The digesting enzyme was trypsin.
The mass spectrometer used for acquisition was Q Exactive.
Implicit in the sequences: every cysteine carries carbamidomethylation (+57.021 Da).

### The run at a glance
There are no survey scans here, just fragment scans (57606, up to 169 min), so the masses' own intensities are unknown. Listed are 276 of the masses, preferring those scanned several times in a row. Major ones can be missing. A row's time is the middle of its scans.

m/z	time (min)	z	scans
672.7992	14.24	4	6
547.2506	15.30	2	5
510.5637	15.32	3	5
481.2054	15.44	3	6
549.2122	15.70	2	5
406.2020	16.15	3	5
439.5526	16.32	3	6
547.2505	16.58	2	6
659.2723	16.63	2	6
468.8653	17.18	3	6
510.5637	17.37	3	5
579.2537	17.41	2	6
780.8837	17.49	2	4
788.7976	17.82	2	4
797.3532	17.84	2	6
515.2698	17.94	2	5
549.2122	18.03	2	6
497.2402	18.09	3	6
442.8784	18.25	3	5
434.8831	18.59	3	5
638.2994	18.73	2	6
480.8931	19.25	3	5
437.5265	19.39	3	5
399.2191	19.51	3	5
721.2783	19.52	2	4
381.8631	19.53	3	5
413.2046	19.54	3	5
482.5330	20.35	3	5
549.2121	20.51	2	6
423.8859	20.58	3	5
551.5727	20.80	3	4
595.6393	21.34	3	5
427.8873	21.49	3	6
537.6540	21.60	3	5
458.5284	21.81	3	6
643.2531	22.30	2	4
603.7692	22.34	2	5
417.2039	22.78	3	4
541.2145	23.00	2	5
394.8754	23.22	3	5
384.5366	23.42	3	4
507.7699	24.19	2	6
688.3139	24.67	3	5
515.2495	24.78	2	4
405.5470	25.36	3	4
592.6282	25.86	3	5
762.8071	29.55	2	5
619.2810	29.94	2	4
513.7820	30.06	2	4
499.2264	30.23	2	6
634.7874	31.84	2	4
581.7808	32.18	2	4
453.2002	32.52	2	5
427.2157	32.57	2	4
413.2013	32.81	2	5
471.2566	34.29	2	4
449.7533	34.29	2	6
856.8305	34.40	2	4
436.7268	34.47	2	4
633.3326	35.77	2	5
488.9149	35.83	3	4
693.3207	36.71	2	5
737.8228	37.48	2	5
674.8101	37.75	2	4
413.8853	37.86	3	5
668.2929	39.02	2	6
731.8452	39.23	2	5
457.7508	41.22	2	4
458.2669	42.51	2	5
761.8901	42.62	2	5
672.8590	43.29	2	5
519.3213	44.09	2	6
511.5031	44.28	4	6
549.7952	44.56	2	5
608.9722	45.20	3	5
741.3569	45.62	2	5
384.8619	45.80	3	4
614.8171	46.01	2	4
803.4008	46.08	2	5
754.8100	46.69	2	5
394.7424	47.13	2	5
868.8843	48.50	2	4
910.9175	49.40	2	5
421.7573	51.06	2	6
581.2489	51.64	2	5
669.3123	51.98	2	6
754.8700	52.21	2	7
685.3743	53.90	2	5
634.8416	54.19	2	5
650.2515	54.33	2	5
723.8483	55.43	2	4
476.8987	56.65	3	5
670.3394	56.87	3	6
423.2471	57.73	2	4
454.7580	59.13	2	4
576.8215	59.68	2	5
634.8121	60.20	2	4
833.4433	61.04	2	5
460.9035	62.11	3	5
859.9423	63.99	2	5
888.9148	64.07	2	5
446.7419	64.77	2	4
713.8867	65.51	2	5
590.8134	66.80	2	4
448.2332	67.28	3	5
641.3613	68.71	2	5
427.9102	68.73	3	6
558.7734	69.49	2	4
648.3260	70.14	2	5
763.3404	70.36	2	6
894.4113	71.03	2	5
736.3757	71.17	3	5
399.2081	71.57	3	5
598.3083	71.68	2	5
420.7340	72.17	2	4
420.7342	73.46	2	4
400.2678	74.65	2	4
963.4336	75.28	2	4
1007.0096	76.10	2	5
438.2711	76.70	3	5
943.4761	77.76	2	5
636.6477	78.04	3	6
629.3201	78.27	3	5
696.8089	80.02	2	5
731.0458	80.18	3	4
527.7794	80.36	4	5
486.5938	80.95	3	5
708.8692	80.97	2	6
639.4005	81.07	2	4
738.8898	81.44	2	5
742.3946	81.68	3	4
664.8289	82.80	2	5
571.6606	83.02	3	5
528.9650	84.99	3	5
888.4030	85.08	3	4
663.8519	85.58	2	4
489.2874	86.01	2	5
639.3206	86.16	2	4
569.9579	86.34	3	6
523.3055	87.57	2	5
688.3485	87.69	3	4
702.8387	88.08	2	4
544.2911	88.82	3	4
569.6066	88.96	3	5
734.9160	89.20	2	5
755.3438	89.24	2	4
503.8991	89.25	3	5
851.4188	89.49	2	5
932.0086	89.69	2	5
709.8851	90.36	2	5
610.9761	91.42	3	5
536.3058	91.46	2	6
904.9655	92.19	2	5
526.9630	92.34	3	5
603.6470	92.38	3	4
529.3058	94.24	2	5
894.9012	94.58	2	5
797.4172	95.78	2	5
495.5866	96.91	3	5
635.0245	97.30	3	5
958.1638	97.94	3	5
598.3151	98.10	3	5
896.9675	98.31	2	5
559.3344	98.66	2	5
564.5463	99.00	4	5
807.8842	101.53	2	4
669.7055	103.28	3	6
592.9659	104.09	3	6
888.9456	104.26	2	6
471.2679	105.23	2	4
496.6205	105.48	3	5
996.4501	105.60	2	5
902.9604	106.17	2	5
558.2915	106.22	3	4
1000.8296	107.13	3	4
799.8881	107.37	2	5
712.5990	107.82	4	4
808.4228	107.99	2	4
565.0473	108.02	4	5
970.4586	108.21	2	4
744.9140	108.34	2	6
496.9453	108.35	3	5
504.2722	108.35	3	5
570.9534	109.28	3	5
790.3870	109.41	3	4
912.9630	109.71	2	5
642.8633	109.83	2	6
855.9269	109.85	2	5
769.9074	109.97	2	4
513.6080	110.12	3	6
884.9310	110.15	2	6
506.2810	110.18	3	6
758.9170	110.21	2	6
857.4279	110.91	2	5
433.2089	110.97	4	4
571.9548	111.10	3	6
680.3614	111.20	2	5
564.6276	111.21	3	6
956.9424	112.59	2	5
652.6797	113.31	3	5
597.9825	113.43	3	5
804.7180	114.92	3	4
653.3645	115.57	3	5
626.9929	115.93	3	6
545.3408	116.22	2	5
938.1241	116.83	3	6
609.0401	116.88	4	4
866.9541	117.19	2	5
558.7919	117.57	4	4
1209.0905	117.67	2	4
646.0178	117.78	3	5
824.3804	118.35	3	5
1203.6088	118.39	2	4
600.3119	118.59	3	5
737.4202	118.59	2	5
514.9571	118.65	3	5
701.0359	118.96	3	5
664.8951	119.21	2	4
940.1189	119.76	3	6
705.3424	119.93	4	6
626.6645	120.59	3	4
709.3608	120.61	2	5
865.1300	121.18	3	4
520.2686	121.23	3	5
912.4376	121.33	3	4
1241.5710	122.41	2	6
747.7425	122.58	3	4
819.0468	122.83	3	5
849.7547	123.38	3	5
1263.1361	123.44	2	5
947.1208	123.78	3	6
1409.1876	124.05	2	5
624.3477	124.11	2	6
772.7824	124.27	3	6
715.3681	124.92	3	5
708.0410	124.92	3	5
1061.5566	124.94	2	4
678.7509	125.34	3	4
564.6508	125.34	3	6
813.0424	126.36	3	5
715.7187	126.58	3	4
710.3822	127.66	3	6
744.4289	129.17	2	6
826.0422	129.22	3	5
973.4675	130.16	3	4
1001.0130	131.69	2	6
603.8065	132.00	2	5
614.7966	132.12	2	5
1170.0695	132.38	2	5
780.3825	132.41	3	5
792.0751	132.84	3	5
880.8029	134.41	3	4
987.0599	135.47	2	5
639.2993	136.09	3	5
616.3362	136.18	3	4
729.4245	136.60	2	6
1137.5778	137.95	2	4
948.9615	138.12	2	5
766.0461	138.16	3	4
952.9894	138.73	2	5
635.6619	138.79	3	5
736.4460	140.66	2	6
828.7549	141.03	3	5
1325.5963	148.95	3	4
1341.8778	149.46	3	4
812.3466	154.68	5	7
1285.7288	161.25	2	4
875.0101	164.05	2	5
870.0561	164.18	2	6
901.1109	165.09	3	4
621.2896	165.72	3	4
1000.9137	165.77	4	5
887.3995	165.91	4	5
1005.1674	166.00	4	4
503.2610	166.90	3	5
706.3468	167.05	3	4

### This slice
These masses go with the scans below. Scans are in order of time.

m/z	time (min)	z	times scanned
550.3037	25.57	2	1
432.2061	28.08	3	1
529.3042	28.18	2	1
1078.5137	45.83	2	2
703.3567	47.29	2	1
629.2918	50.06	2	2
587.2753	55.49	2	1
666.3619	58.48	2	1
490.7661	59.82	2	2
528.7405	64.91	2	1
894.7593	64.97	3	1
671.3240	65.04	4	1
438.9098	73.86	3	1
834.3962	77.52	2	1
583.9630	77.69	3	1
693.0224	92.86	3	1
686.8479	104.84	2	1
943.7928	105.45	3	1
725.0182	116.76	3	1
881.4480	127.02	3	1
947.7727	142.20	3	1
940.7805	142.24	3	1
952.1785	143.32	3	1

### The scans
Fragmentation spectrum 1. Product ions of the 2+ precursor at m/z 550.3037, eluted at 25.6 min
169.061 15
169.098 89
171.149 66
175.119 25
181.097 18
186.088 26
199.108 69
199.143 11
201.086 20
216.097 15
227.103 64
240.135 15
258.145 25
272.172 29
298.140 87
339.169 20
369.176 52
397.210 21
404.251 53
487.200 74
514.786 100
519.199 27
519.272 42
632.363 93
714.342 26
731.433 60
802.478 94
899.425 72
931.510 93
Assigned peaks: y3 = 404.251 | y4 = 519.272 | y5 = 632.363 | y6 = 731.433 | y7 = 802.478 | y8 = 931.510 | y9^2 = 514.786 | b2 = 169.098 | b3 = 298.140 | b4 = 369.176 | y2-H2O = 258.145 | internal PE-CO = 199.108 | internal EA = 201.086 | internal PE = 227.103 | internal PEAV = 397.210
Top hit: APEAVIDKEK
How sure: secure, 99%

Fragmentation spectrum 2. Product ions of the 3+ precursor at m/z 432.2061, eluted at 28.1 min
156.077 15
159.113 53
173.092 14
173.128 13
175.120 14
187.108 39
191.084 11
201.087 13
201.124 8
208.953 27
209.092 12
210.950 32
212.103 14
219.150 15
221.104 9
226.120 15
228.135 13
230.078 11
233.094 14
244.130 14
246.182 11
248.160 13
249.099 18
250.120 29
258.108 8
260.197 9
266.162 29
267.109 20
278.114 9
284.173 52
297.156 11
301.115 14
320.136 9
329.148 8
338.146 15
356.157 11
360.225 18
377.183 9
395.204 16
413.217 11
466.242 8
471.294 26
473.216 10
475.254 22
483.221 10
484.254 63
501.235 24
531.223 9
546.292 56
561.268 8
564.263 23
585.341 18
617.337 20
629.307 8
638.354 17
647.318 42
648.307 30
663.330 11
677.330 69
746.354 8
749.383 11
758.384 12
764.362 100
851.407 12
Assigned peaks: y2 = 284.173 | y3 = 413.217 | y4 = 484.254 | y5 = 647.318 | y7 = 851.407 | b2 = 244.130 | b5 = 501.235 | b6 = 648.307 | y2-H2O = 266.162 | y3-H2O = 395.204 | y4-H2O = 466.242 | y5-H2O = 629.307 | b2-H2O = 226.120 | b3-H2O = 297.156 | b5-H2O = 483.221 | internal AEG = 258.108 | internal AEH-H2O = 320.136 | internal AEH = 338.146
Top hit: DKAEGFYAEHK
How sure: secure, 99%

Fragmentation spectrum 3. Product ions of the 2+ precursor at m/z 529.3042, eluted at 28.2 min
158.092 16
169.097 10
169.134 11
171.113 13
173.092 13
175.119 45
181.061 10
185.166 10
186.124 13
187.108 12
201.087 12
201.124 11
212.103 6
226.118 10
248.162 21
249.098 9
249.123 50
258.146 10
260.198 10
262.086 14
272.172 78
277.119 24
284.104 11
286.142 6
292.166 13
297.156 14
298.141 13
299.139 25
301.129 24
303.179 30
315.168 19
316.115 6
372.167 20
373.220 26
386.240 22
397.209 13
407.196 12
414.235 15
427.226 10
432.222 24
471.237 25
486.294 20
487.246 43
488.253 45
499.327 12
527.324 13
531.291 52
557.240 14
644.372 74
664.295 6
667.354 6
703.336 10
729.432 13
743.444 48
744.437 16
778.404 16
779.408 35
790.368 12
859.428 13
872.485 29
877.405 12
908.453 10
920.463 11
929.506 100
Assigned peaks: y1 = 175.119 | y3 = 303.179 | y4 = 432.222 | y5 = 531.291 | y6 = 644.372 | y7 = 743.444 | y8 = 872.485 | y9 = 929.506 | b2 = 186.124 | b3 = 315.168 | b4 = 414.235 | b5 = 527.324 | y1-NH3 = 158.092 | b2-NH3 = 169.097 | b3-H2O = 297.156 | b3-NH3 = 298.141 | b4-NH3 = 397.209 | a4 = 386.240 | a5 = 499.327 | internal GEV = 286.142
Top hit: KGEVIVEAGR
How sure: secure, 99%

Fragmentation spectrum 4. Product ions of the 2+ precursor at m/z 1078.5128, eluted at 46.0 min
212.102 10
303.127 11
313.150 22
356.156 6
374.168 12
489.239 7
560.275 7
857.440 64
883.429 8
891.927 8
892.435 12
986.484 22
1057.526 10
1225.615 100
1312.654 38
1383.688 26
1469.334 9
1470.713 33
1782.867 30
Assigned peaks: y4 = 489.239 | y5 = 560.275 | y8 = 857.440 | y9 = 986.484 | y10 = 1057.526 | y12 = 1225.615 | y13 = 1312.654 | y14 = 1383.688 | y15 = 1470.713 | y18 = 1782.867 | y18^2 = 891.927 | b3 = 303.127 | b4 = 374.168 | y18-NH3^2 = 883.429 | b4-H2O = 356.156 | internal PN = 212.102 | internal PNT = 313.150 | y18^2 13C = 892.435
Top hit: TSNAPNTSASPAAEPSLAQGER
How sure: secure, 99%

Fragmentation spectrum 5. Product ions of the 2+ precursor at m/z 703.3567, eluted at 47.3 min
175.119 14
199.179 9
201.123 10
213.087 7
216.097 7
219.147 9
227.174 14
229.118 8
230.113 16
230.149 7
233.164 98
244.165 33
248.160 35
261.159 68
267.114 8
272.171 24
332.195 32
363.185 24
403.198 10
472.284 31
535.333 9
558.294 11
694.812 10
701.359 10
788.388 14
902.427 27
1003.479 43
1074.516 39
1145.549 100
Assigned peaks: y1 = 175.119 | y2 = 272.171 | y4 = 472.284 | y6 = 701.359 | y7 = 788.388 | y8 = 902.427 | y9 = 1003.479 | y10 = 1074.516 | y11 = 1145.549 | b2 = 261.159 | b3 = 332.195 | a2 = 233.164 | internal TV = 201.123 | internal TN = 216.097
Top hit: FIAATNSNDTVPR
How sure: secure, 99%

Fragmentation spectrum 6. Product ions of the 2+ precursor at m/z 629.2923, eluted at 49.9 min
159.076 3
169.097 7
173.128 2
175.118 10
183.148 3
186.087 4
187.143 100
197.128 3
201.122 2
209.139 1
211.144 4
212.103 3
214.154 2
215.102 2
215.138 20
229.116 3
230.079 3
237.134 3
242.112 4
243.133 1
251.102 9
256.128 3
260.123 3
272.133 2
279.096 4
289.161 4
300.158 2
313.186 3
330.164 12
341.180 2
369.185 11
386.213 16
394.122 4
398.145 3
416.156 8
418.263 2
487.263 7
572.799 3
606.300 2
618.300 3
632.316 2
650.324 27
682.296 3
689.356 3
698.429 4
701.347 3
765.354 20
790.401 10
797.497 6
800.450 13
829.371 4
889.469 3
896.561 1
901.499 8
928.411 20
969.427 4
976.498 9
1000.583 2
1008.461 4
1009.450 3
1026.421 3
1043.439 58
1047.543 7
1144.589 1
Assigned peaks: y1 = 175.118 | y2 = 289.161 | y3 = 386.213 | y4 = 487.263 | y5 = 650.324 | y6 = 765.354 | y7 = 928.411 | y8 = 1043.439 | b2 = 215.138 | b3 = 330.164 | y2-NH3 = 272.133 | y3-NH3 = 369.185 | y5-H2O = 632.316 | y8-NH3 = 1026.421 | b2-H2O = 197.128 | a2 = 187.143 | internal ID-CO = 201.122 | internal PN = 212.103 | internal ID = 229.116 | internal DYD = 394.122
Top hit: TIDYDYTPNR
How sure: secure, 99%
Another precursor seems to contribute: YDHVGVGTGTVVNRPAIK (3+), giving b2 = 279.096 | b3 = 416.156 | y6 = 698.429 | y7 = 797.497 | y8 = 896.561

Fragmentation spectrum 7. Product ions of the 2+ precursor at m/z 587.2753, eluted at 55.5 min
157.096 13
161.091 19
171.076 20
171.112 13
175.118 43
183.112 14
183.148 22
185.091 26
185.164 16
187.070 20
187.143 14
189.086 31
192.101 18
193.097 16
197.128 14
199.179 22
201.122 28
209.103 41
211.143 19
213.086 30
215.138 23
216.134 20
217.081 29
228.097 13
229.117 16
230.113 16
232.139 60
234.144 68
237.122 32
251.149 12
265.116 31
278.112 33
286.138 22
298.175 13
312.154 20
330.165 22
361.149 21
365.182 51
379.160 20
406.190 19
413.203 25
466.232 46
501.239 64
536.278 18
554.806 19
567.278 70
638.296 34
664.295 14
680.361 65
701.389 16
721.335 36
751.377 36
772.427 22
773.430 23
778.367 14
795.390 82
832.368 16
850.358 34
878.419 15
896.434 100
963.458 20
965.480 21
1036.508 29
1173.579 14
Assigned peaks: y1 = 175.118 | y4 = 466.232 | y5 = 567.278 | y6 = 680.361 | y7 = 795.390 | y8 = 896.434 | b2 = 278.112 | b3 = 379.160 | y7-NH3 = 778.367 | y8-H2O = 878.419 | b3-H2O = 361.149
Top hit: NYTDLTGSFR
How sure: probable, 90%

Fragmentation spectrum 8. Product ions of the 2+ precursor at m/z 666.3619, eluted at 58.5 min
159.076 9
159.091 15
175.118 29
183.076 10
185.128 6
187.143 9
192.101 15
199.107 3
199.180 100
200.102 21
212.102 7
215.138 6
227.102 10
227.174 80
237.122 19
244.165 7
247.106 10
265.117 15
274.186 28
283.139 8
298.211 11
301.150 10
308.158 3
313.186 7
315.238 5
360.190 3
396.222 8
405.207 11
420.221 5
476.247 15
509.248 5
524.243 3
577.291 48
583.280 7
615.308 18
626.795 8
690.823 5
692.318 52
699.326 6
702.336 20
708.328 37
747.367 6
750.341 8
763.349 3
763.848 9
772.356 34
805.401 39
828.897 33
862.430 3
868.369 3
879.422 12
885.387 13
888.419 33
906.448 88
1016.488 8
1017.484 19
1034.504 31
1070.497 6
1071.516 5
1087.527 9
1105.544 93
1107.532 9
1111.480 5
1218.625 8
Assigned peaks: y1 = 175.118 | y3 = 405.207 | y4 = 476.247 | y5 = 577.291 | y6 = 692.318 | y7 = 805.401 | y8 = 906.448 | y9 = 1034.504 | y10 = 1105.544 | y11 = 1218.625 | b2 = 227.174 | b3 = 298.211 | y9-H2O = 1016.488 | y9-NH3 = 1017.484 | y9-NH3^2 = 509.248 | y10-H2O = 1087.527 | a2 = 199.180 | internal LA = 185.128 | internal TL-CO = 187.143 | internal AQ = 200.102 | internal TL = 215.138 | internal AQT-H2O = 283.139 | internal AQT = 301.150 | internal LAQ = 313.186
Top hit: ILAQTLDTATER
How sure: secure, 99%

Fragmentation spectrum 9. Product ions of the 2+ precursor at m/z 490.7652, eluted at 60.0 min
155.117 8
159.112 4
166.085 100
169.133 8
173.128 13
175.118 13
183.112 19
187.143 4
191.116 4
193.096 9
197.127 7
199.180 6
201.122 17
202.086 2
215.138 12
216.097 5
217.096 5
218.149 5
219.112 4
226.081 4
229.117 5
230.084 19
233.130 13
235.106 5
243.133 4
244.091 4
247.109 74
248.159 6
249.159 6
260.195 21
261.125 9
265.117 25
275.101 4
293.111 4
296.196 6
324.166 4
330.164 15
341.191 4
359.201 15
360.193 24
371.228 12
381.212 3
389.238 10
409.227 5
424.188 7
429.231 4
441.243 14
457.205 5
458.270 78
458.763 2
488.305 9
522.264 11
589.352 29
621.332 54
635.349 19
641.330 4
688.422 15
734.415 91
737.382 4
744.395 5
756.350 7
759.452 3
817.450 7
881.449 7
Assigned peaks: y4 = 458.270 | y5 = 621.332 | y6 = 734.415 | y7 = 881.449 | b2 = 247.109 | b3 = 360.193 | y4-NH3 = 441.243 | y6-NH3^2 = 359.201 | y7-CH4SO = 817.450 | b2-CH4SO = 183.112 | b3-CH4SO = 296.196 | a2 = 219.112 | prec-CH4SO^2 = 458.763 | internal PSR = 341.191 | internal M[+15.9949]LY = 424.188
Top hit: VM[+15.9949]LYPSRV
How sure: favoured, 75%

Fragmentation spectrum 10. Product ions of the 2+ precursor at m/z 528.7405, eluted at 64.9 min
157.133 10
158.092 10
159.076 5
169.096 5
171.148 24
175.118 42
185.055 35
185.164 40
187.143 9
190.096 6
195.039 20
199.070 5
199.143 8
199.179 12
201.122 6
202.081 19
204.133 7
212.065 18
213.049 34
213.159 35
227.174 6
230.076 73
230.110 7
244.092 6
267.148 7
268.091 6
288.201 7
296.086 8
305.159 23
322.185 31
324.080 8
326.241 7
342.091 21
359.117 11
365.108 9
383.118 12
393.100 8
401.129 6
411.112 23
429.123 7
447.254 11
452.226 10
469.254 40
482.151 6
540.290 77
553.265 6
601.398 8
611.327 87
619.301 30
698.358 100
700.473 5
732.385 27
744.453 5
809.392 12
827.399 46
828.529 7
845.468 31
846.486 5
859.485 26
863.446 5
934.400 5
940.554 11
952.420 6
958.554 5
Assigned peaks: y1 = 175.118 | y2 = 322.185 | y3 = 469.254 | y4 = 540.290 | y5 = 611.327 | y6 = 698.358 | y7 = 827.399 | b2 = 230.076 | b3 = 359.117 | y1-NH3 = 158.092 | y2-NH3 = 305.159 | y3-NH3 = 452.226 | y7-H2O = 809.392 | b2-H2O = 212.065 | b2-NH3 = 213.049 | b3-NH3 = 342.091 | b4-NH3 = 429.123 | a2 = 202.081 | internal SA = 159.076 | internal SAA = 230.110 | internal NE = 244.092
Top hit: DNESAAFFR
How sure: secure, 99%

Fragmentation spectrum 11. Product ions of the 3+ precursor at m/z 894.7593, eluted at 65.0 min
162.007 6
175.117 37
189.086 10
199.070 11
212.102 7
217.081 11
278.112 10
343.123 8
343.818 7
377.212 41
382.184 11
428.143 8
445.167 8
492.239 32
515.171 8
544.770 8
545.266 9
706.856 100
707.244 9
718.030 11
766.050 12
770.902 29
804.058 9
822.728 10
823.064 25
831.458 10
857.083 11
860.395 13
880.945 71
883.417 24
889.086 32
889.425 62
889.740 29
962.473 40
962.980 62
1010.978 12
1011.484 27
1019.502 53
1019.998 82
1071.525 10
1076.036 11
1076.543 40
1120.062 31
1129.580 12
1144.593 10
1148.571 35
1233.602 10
Assigned peaks: y1 = 175.117 | y3 = 377.212 | y4 = 492.239 | y6^2 = 382.184 | y9^2 = 544.770 | y13^2 = 706.856 | y14^2 = 770.902 | y16^2 = 880.945 | y17^2 = 962.473 | y18^2 = 1019.502 | y19^2 = 1076.036 | y23^2 = 1233.602 | y23^3 = 822.728 | b2 = 217.081 | b5 = 445.167 | y7-H2O = 860.395 | y18-NH3^2 = 1010.978 | b2-H2O = 199.070 | b5-NH3 = 428.143 | b6-NH3 = 515.171 | a2 = 189.086 | prec-NH3^3 = 889.086 | internal PGG = 212.102 | internal NY = 278.112 | y23^3 13C = 823.064 | prec-NH3^3 13C = 889.425 | y17^2 13C = 962.980 | y18-NH3^2 13C = 1011.484 | y18^2 13C = 1019.998
Top hit: DTGNGSLNYGYKPGGIPIDRDDTTR
How sure: secure, 99%

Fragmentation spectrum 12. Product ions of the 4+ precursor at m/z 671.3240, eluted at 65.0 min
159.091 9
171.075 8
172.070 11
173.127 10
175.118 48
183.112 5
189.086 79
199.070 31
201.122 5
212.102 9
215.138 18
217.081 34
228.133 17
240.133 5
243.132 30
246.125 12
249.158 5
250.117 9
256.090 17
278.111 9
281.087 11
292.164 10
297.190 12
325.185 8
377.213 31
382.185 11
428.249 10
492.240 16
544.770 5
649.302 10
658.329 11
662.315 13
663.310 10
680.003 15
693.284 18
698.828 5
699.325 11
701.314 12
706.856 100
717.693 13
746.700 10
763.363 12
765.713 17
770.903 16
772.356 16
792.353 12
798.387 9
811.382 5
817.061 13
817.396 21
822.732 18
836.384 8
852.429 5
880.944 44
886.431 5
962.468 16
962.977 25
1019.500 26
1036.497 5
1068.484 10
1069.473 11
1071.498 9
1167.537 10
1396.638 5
The same neutral mass as scan 11, in a different charge state and at about the same time. The peaks in common include scan 11's y6^2, y9^2, y13^2, y14^2, y16^2, y17^2, y18^2 and y23^3.
Assigned peaks: y1 = 175.118 | y3 = 377.213 | y4 = 492.240 | y6 = 763.363 | y6^2 = 382.185 | y9^2 = 544.770 | y12^2 = 658.329 | y13^2 = 706.856 | y14^2 = 770.903 | y15^2 = 852.429 | y16^2 = 880.944 | y17^2 = 962.468 | y18^2 = 1019.500 | y18^3 = 680.003 | y19^3 = 717.693 | y20^3 = 746.700 | y21^3 = 765.713 | y23^3 = 822.732 | b2 = 217.081 | y9-NH3 = 1071.498 | b2-H2O = 199.070 | b3-H2O = 256.090 | a2 = 189.086 | internal GN = 172.070 | internal SL-CO = 173.127 | internal SL-H2O = 183.112 | internal SL = 201.122 | internal PGG = 212.102 | internal LN = 228.133 | internal NY-CO = 250.117 | internal NY = 278.111 | internal YK = 292.164 | internal PGGI = 325.185 | y17^2 13C = 962.977
Top hit: DTGNGSLNYGYKPGGIPIDRDDTTR
How sure: secure, 99%

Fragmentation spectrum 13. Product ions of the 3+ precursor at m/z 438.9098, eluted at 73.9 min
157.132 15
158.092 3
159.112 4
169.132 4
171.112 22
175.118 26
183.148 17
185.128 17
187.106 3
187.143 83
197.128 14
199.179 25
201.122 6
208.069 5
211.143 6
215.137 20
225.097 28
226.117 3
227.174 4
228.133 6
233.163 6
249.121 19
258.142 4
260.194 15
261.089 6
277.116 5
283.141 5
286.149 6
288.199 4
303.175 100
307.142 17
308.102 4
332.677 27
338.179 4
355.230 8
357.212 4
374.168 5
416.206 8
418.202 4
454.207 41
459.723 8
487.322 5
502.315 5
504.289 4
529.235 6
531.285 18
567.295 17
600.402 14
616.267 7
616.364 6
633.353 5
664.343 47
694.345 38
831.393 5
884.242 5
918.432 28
Assigned peaks: y1 = 175.118 | y2 = 303.175 | y3 = 418.202 | y4 = 531.285 | y5 = 694.345 | y6^2 = 416.206 | y7 = 918.432 | y7^2 = 459.723 | b2 = 171.112 | y1-NH3 = 158.092 | y2-NH3 = 286.149 | internal ISH = 338.179 | internal HYLD = 529.235
Top hit: VALISHYLDQR
How sure: secure, 99%

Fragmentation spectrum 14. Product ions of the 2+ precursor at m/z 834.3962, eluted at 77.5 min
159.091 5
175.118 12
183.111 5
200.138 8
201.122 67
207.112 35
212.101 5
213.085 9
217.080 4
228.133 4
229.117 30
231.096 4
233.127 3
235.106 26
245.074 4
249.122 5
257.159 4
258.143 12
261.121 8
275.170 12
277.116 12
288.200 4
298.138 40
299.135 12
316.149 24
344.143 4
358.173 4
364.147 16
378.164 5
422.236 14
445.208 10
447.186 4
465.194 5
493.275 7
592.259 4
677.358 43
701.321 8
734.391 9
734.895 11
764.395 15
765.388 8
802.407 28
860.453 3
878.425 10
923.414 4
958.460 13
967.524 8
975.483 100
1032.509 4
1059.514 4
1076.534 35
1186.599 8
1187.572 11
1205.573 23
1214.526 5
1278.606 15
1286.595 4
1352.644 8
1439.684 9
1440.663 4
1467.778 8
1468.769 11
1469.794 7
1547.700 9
Assigned peaks: y2 = 275.170 | y3 = 422.236 | y4 = 493.275 | y6 = 677.358 | y7 = 764.395 | y8 = 878.425 | y9 = 975.483 | y10 = 1076.534 | y11 = 1205.573 | y12 = 1352.644 | y13 = 1439.684 | b2 = 229.117 | b3 = 316.149 | b5 = 592.259 | y2-H2O = 257.159 | y2-NH3 = 258.143 | y9-NH3 = 958.460 | y10-NH3 = 1059.514 | y11-H2O = 1187.572 | b3-H2O = 298.138 | b4-H2O = 445.208 | a2 = 201.122 | internal SF-CO = 207.112 | internal PN = 212.101 | internal ET-H2O = 213.085 | internal ET = 231.096 | internal SF = 235.106 | internal FE-CO = 249.122 | internal FE = 277.116 | internal PNS = 299.135 | internal SFE = 364.147 | internal FET = 378.164 | internal SFET = 465.194
Top hit: DISFETPNSPSAFQK
How sure: secure, 99%

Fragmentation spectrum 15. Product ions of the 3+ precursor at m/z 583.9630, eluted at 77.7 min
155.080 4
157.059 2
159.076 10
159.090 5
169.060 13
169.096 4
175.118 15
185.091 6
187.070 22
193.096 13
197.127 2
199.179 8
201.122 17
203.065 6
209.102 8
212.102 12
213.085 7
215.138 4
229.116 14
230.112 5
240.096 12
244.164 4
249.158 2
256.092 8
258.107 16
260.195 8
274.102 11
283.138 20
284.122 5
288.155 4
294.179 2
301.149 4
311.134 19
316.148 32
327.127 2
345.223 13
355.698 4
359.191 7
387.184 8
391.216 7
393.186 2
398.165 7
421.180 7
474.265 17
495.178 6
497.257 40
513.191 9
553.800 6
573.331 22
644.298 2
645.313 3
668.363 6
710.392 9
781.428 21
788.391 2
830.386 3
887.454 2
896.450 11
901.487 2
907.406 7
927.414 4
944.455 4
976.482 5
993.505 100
Assigned peaks: y1 = 175.118 | y3 = 345.223 | y4 = 474.265 | y5 = 573.331 | y6 = 710.392 | y6^2 = 355.698 | y7 = 781.428 | y7^2 = 391.216 | y8 = 896.450 | y9 = 993.505 | y9^2 = 497.257 | y10^2 = 553.800 | b2 = 187.070 | b3 = 258.107 | y9-NH3 = 976.482 | b2-H2O = 169.060 | b3-H2O = 240.096 | b4-H2O = 311.134 | b5-H2O = 398.165 | b6-H2O = 513.191 | a2 = 159.076 | a3 = 230.112 | internal PD-CO = 185.091 | internal DL-CO = 201.122 | internal SD = 203.065 | internal AH = 209.102 | internal PD = 213.085 | internal DL = 229.116 | internal ASD-H2O = 256.092 | internal ASD = 274.102 | internal PDA = 284.122 | internal SDL = 316.148 | internal ASDL = 387.184 | internal PDAH = 421.180
Top hit: EGAASDLIPDAHVEGLR
How sure: secure, 99%

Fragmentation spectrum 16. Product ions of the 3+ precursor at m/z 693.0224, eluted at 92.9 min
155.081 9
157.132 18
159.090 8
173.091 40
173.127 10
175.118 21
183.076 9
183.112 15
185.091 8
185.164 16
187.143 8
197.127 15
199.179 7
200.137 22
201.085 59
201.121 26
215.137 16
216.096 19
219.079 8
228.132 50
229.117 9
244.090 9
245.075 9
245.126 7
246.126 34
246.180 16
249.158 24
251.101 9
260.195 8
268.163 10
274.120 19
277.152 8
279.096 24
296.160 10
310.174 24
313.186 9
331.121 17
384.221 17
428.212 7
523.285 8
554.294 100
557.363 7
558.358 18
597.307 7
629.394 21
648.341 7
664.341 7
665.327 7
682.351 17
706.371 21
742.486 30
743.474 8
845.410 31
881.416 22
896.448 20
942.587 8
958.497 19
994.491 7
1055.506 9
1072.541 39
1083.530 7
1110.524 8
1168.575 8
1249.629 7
Assigned peaks: y2 = 246.180 | y5 = 558.358 | y6 = 629.394 | y9 = 942.587 | b2 = 216.096 | b3 = 331.121
Top hit: TNDEAGDGTTTATVLAQAIVK via the M+1 peak
How sure: probable, 90%

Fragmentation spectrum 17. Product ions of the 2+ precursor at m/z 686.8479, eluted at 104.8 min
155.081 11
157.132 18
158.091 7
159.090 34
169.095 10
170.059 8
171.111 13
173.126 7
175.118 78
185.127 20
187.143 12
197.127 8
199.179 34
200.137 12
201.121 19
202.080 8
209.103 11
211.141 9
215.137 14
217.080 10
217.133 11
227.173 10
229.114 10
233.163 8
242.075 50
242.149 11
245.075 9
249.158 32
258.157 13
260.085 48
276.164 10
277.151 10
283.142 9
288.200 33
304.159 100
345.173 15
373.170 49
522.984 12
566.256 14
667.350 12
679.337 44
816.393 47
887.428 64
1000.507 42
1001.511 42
Assigned peaks: y1 = 175.118 | y2 = 304.159 | y4 = 566.256 | y5 = 679.337 | y6 = 816.393 | y7 = 887.428 | y8 = 1000.507 | b3 = 260.085 | b4 = 373.170 | y1-NH3 = 158.091 | b3-H2O = 242.075 | a4 = 345.173 | internal IA-CO = 157.132 | internal GL = 171.111 | internal IA = 185.127 | internal LI-CO = 199.179 | internal AH = 209.103 | internal DE-CO = 217.080 | internal LI = 227.173 | internal DE = 245.075 | y8 13C = 1001.511
Top hit: DSGLIAHLFDER
How sure: secure, 99%

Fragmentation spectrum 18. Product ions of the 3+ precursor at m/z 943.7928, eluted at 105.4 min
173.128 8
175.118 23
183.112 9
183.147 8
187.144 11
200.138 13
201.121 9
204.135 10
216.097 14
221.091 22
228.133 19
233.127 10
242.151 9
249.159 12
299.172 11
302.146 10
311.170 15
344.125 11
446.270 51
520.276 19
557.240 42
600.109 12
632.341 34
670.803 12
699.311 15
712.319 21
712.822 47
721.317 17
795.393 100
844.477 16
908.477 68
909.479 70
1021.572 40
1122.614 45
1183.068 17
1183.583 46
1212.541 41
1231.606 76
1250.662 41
Assigned peaks: y1 = 175.118 | y4 = 446.270 | y6 = 632.341 | y7 = 795.393 | y8 = 908.477 | y9 = 1021.572 | y10 = 1122.614 | y11 = 1250.662 | y21^2 = 1183.068 | y22^2 = 1231.606 | b2 = 221.091 | internal VT-CO = 173.128 | internal VT-H2O = 183.112 | internal VQ-CO = 200.138 | internal VT = 201.121 | internal SQ = 216.097 | internal VQ = 228.133 | internal GFP = 302.146 | y8 13C = 909.479
Top hit: YGFPPSQAAHTCYVQTLLYADAVTR
How sure: probable, 90%

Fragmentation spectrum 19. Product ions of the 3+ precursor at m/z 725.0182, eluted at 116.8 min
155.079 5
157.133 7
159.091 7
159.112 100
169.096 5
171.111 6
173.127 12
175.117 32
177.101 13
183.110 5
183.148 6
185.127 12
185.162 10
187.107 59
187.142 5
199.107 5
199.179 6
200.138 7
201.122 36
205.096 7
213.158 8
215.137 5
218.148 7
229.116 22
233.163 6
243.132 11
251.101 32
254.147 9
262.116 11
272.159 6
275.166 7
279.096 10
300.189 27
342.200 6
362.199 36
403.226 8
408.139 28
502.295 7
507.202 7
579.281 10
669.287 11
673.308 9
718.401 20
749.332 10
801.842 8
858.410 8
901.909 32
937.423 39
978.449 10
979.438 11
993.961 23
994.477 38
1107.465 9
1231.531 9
Assigned peaks: y2 = 218.148 | y3 = 275.166 | y4 = 362.199 | y8 = 749.332 | y15^2 = 801.842 | y17^2 = 901.909 | y18^2 = 937.423 | y19^2 = 993.961 | b2 = 187.107 | b3 = 300.189 | y2-H2O = 200.138 | y2-NH3 = 201.122 | b2-H2O = 169.096 | a2 = 159.112 | internal LA-CO = 157.133 | internal GF-CO = 177.101 | internal LA = 185.127 | internal VL-CO = 185.162 | internal GF = 205.096 | internal VL = 213.158 | internal EI-CO = 215.137 | internal EI = 243.132 | internal LAS-H2O = 254.147 | internal FN = 262.116 | internal LAS = 272.159
Top hit: SVLASLEEIQQGFNSADSGAK with a sodium ion in place of a proton (+21.982 Da); the site is not settled
How sure: uncertain, 40%

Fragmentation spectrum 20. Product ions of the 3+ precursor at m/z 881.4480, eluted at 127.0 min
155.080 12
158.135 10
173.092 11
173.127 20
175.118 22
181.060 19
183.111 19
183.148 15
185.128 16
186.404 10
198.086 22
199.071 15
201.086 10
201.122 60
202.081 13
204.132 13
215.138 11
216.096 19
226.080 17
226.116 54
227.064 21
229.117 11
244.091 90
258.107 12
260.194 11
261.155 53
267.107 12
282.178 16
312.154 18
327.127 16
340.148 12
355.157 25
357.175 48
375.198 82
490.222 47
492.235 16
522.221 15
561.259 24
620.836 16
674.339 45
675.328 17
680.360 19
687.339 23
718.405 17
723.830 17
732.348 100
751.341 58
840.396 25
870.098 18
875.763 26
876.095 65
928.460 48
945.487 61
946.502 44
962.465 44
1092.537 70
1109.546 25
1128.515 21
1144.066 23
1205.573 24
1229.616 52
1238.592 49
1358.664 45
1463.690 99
Assigned peaks: y2 = 204.132 | y3 = 261.155 | y4 = 375.198 | y5 = 490.222 | y6 = 561.259 | y7 = 674.339 | y10 = 945.487 | y12 = 1229.616 | y13 = 1358.664 | y18^2 = 928.460 | b2 = 244.091 | b3 = 357.175 | b2-H2O = 226.080 | b2-NH3 = 227.064 | b3-NH3 = 340.148 | b15-H2O^2 = 840.396 | a2 = 216.096 | prec-NH3^3 = 875.763 | prec-NH3^3 13C = 876.095
Top hit: QDLSNTQAEALIEHFGTILADNGGK
How sure: probable, 90%

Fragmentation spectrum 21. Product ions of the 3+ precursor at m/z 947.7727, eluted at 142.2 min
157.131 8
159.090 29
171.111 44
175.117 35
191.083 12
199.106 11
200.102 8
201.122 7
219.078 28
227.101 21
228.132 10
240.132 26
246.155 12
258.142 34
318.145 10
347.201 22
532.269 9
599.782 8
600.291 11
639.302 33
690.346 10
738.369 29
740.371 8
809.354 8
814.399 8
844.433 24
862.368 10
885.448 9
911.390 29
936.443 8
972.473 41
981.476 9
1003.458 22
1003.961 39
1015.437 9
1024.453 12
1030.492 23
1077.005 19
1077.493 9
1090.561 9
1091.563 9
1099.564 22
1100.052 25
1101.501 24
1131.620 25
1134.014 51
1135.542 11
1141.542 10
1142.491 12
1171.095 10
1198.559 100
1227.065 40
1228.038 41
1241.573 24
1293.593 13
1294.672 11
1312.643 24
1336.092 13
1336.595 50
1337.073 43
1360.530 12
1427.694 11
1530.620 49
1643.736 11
Assigned peaks: y1 = 175.117 | y3 = 347.201 | y5 = 639.302 | y6 = 738.369 | y7 = 885.448 | y8 = 972.473 | y9 = 1101.501 | y10 = 1198.559 | y10^2 = 599.782 | y15^2 = 911.390 | y17^2 = 1003.458 | y18^2 = 1077.005 | y19^2 = 1134.014 | y20^2 = 1227.065 | y22^2 = 1336.092 | b2 = 171.111 | b3 = 258.142 | b13 = 1530.620 | b14 = 1643.736 | b3-H2O = 240.132 | internal SM-CO = 191.083 | internal PE-CO = 199.106 | internal SM = 219.078 | internal PE = 227.101 | internal VSM = 318.145 | imm. W = 159.090 | y17^2 13C = 1003.961
Top hit: AVSMWNFAIVNCDLPESFVYEATR with a sodium ion in place of a proton (+21.982 Da); the site is not settled
How sure: probable, 90%

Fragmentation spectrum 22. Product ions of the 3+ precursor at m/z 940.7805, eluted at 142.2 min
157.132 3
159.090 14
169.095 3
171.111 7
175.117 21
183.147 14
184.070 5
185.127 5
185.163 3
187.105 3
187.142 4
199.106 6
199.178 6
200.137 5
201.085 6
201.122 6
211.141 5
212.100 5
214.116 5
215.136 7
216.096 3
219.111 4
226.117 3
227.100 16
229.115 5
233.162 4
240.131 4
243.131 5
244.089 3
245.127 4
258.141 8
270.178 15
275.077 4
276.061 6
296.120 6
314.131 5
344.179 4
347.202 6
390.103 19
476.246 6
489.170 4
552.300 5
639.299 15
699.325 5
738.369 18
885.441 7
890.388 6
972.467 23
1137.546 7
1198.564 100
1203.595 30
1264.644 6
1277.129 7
Assigned peaks: y1 = 175.117 | y3 = 347.202 | y4 = 476.246 | y5 = 639.299 | y6 = 738.369 | y7 = 885.441 | y8 = 972.467 | y10 = 1198.564 | b2 = 171.111 | b3 = 258.141 | b3-H2O = 240.131 | b8-NH3 = 890.388 | internal AI-CO = 157.132 | internal VS-H2O = 169.095 | internal LP-CO = 183.147 | internal AI = 185.127 | internal VS = 187.105 | internal PE-CO = 199.106 | internal EA = 201.085 | internal DL-CO = 201.122 | internal LP = 211.141 | internal VN = 214.116 | internal FA = 219.111 | internal PE = 227.100 | internal DL = 229.115 | internal NC = 275.077 | internal CD = 276.061 | internal PES-H2O = 296.120 | internal PES = 314.131 | internal NCD = 390.103 | internal VNCD = 489.170 | imm. W = 159.090
Top hit: AVSMWNFAIVNCDLPESFVYEATR via the M+1 peak
How sure: probable, 85%

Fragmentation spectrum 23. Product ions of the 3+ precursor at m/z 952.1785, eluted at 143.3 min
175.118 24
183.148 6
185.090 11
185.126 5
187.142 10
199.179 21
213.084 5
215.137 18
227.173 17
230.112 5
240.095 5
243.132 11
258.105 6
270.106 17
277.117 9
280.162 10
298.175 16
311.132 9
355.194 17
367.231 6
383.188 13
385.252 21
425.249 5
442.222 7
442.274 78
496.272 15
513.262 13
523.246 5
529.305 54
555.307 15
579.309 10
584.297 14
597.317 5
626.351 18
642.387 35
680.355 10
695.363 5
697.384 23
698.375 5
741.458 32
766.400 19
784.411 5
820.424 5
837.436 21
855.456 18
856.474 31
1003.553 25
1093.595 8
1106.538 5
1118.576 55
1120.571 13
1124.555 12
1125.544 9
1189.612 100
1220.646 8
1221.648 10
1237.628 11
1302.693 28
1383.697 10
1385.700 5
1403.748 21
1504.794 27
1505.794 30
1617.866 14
Assigned peaks: y1 = 175.118 | y3 = 385.252 | y4 = 442.274 | y5 = 529.305 | y6 = 642.387 | y7 = 741.458 | y8 = 856.474 | y9 = 1003.553 | y10 = 1118.576 | y11 = 1189.612 | y12 = 1302.693 | y13 = 1403.748 | y14 = 1504.794 | y15 = 1617.866 | b2 = 227.173 | b5 = 555.307 | b6 = 626.351 | b7 = 697.384 | b8 = 784.411 | b9 = 855.456 | b12 = 1124.555 | b13 = 1237.628 | y4-NH3 = 425.249 | b7-NH3 = 680.355 | b8-H2O = 766.400 | b9-H2O = 837.436 | b12-H2O = 1106.538 | a2 = 199.179 | internal PD-CO = 185.090 | internal LA = 185.126 | internal IT-CO = 187.142 | internal PD = 213.084 | internal IT = 215.137 | internal AAS = 230.112 | internal EQ-H2O = 240.095 | internal IE = 243.132 | internal EQ = 258.105 | internal PDG = 270.106 | internal LSGP = 355.194 | internal PDGI = 383.188 | internal PDGII = 496.272 | internal PDGIIT = 597.317 | y14 13C = 1505.794
Top hit: IIEQAAASAPDGIITTLADFDVLSGPIR
How sure: secure, 99%

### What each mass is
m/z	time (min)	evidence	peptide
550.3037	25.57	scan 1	APEAVIDKEK
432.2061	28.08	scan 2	DKAEGFYAEHK
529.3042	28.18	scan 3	KGEVIVEAGR
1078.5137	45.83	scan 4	TSNAPNTSASPAAEPSLAQGER
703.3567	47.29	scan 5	FIAATNSNDTVPR
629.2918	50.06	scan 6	TIDYDYTPNR
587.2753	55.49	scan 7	NYTDLTGSFR
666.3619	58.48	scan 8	ILAQTLDTATER
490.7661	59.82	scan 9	VM[+15.9949]LYPSRV (uncertain)
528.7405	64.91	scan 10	DNESAAFFR
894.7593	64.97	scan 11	DTGNGSLNYGYKPGGIPIDRDDTTR
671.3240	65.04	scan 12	DTGNGSLNYGYKPGGIPIDRDDTTR
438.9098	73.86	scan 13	VALISHYLDQR
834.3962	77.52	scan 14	DISFETPNSPSAFQK
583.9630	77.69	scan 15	EGAASDLIPDAHVEGLR
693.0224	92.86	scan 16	TNDEAGDGTTTATVLAQAIVK via the M+1 peak
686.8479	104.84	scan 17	DSGLIAHLFDER
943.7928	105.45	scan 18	YGFPPSQAAHTCYVQTLLYADAVTR
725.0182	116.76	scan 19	SVLASLEEIQQGFNSADSGAK with a sodium ion in place of a proton (+21.982 Da) (unlocalised) (only a guess)
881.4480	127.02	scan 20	QDLSNTQAEALIEHFGTILADNGGK
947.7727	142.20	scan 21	AVSMWNFAIVNCDLPESFVYEATR with a sodium ion in place of a proton (+21.982 Da) (unlocalised)
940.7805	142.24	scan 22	AVSMWNFAIVNCDLPESFVYEATR via the M+1 peak
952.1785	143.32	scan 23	IIEQAAASAPDGIITTLADFDVLSGPIR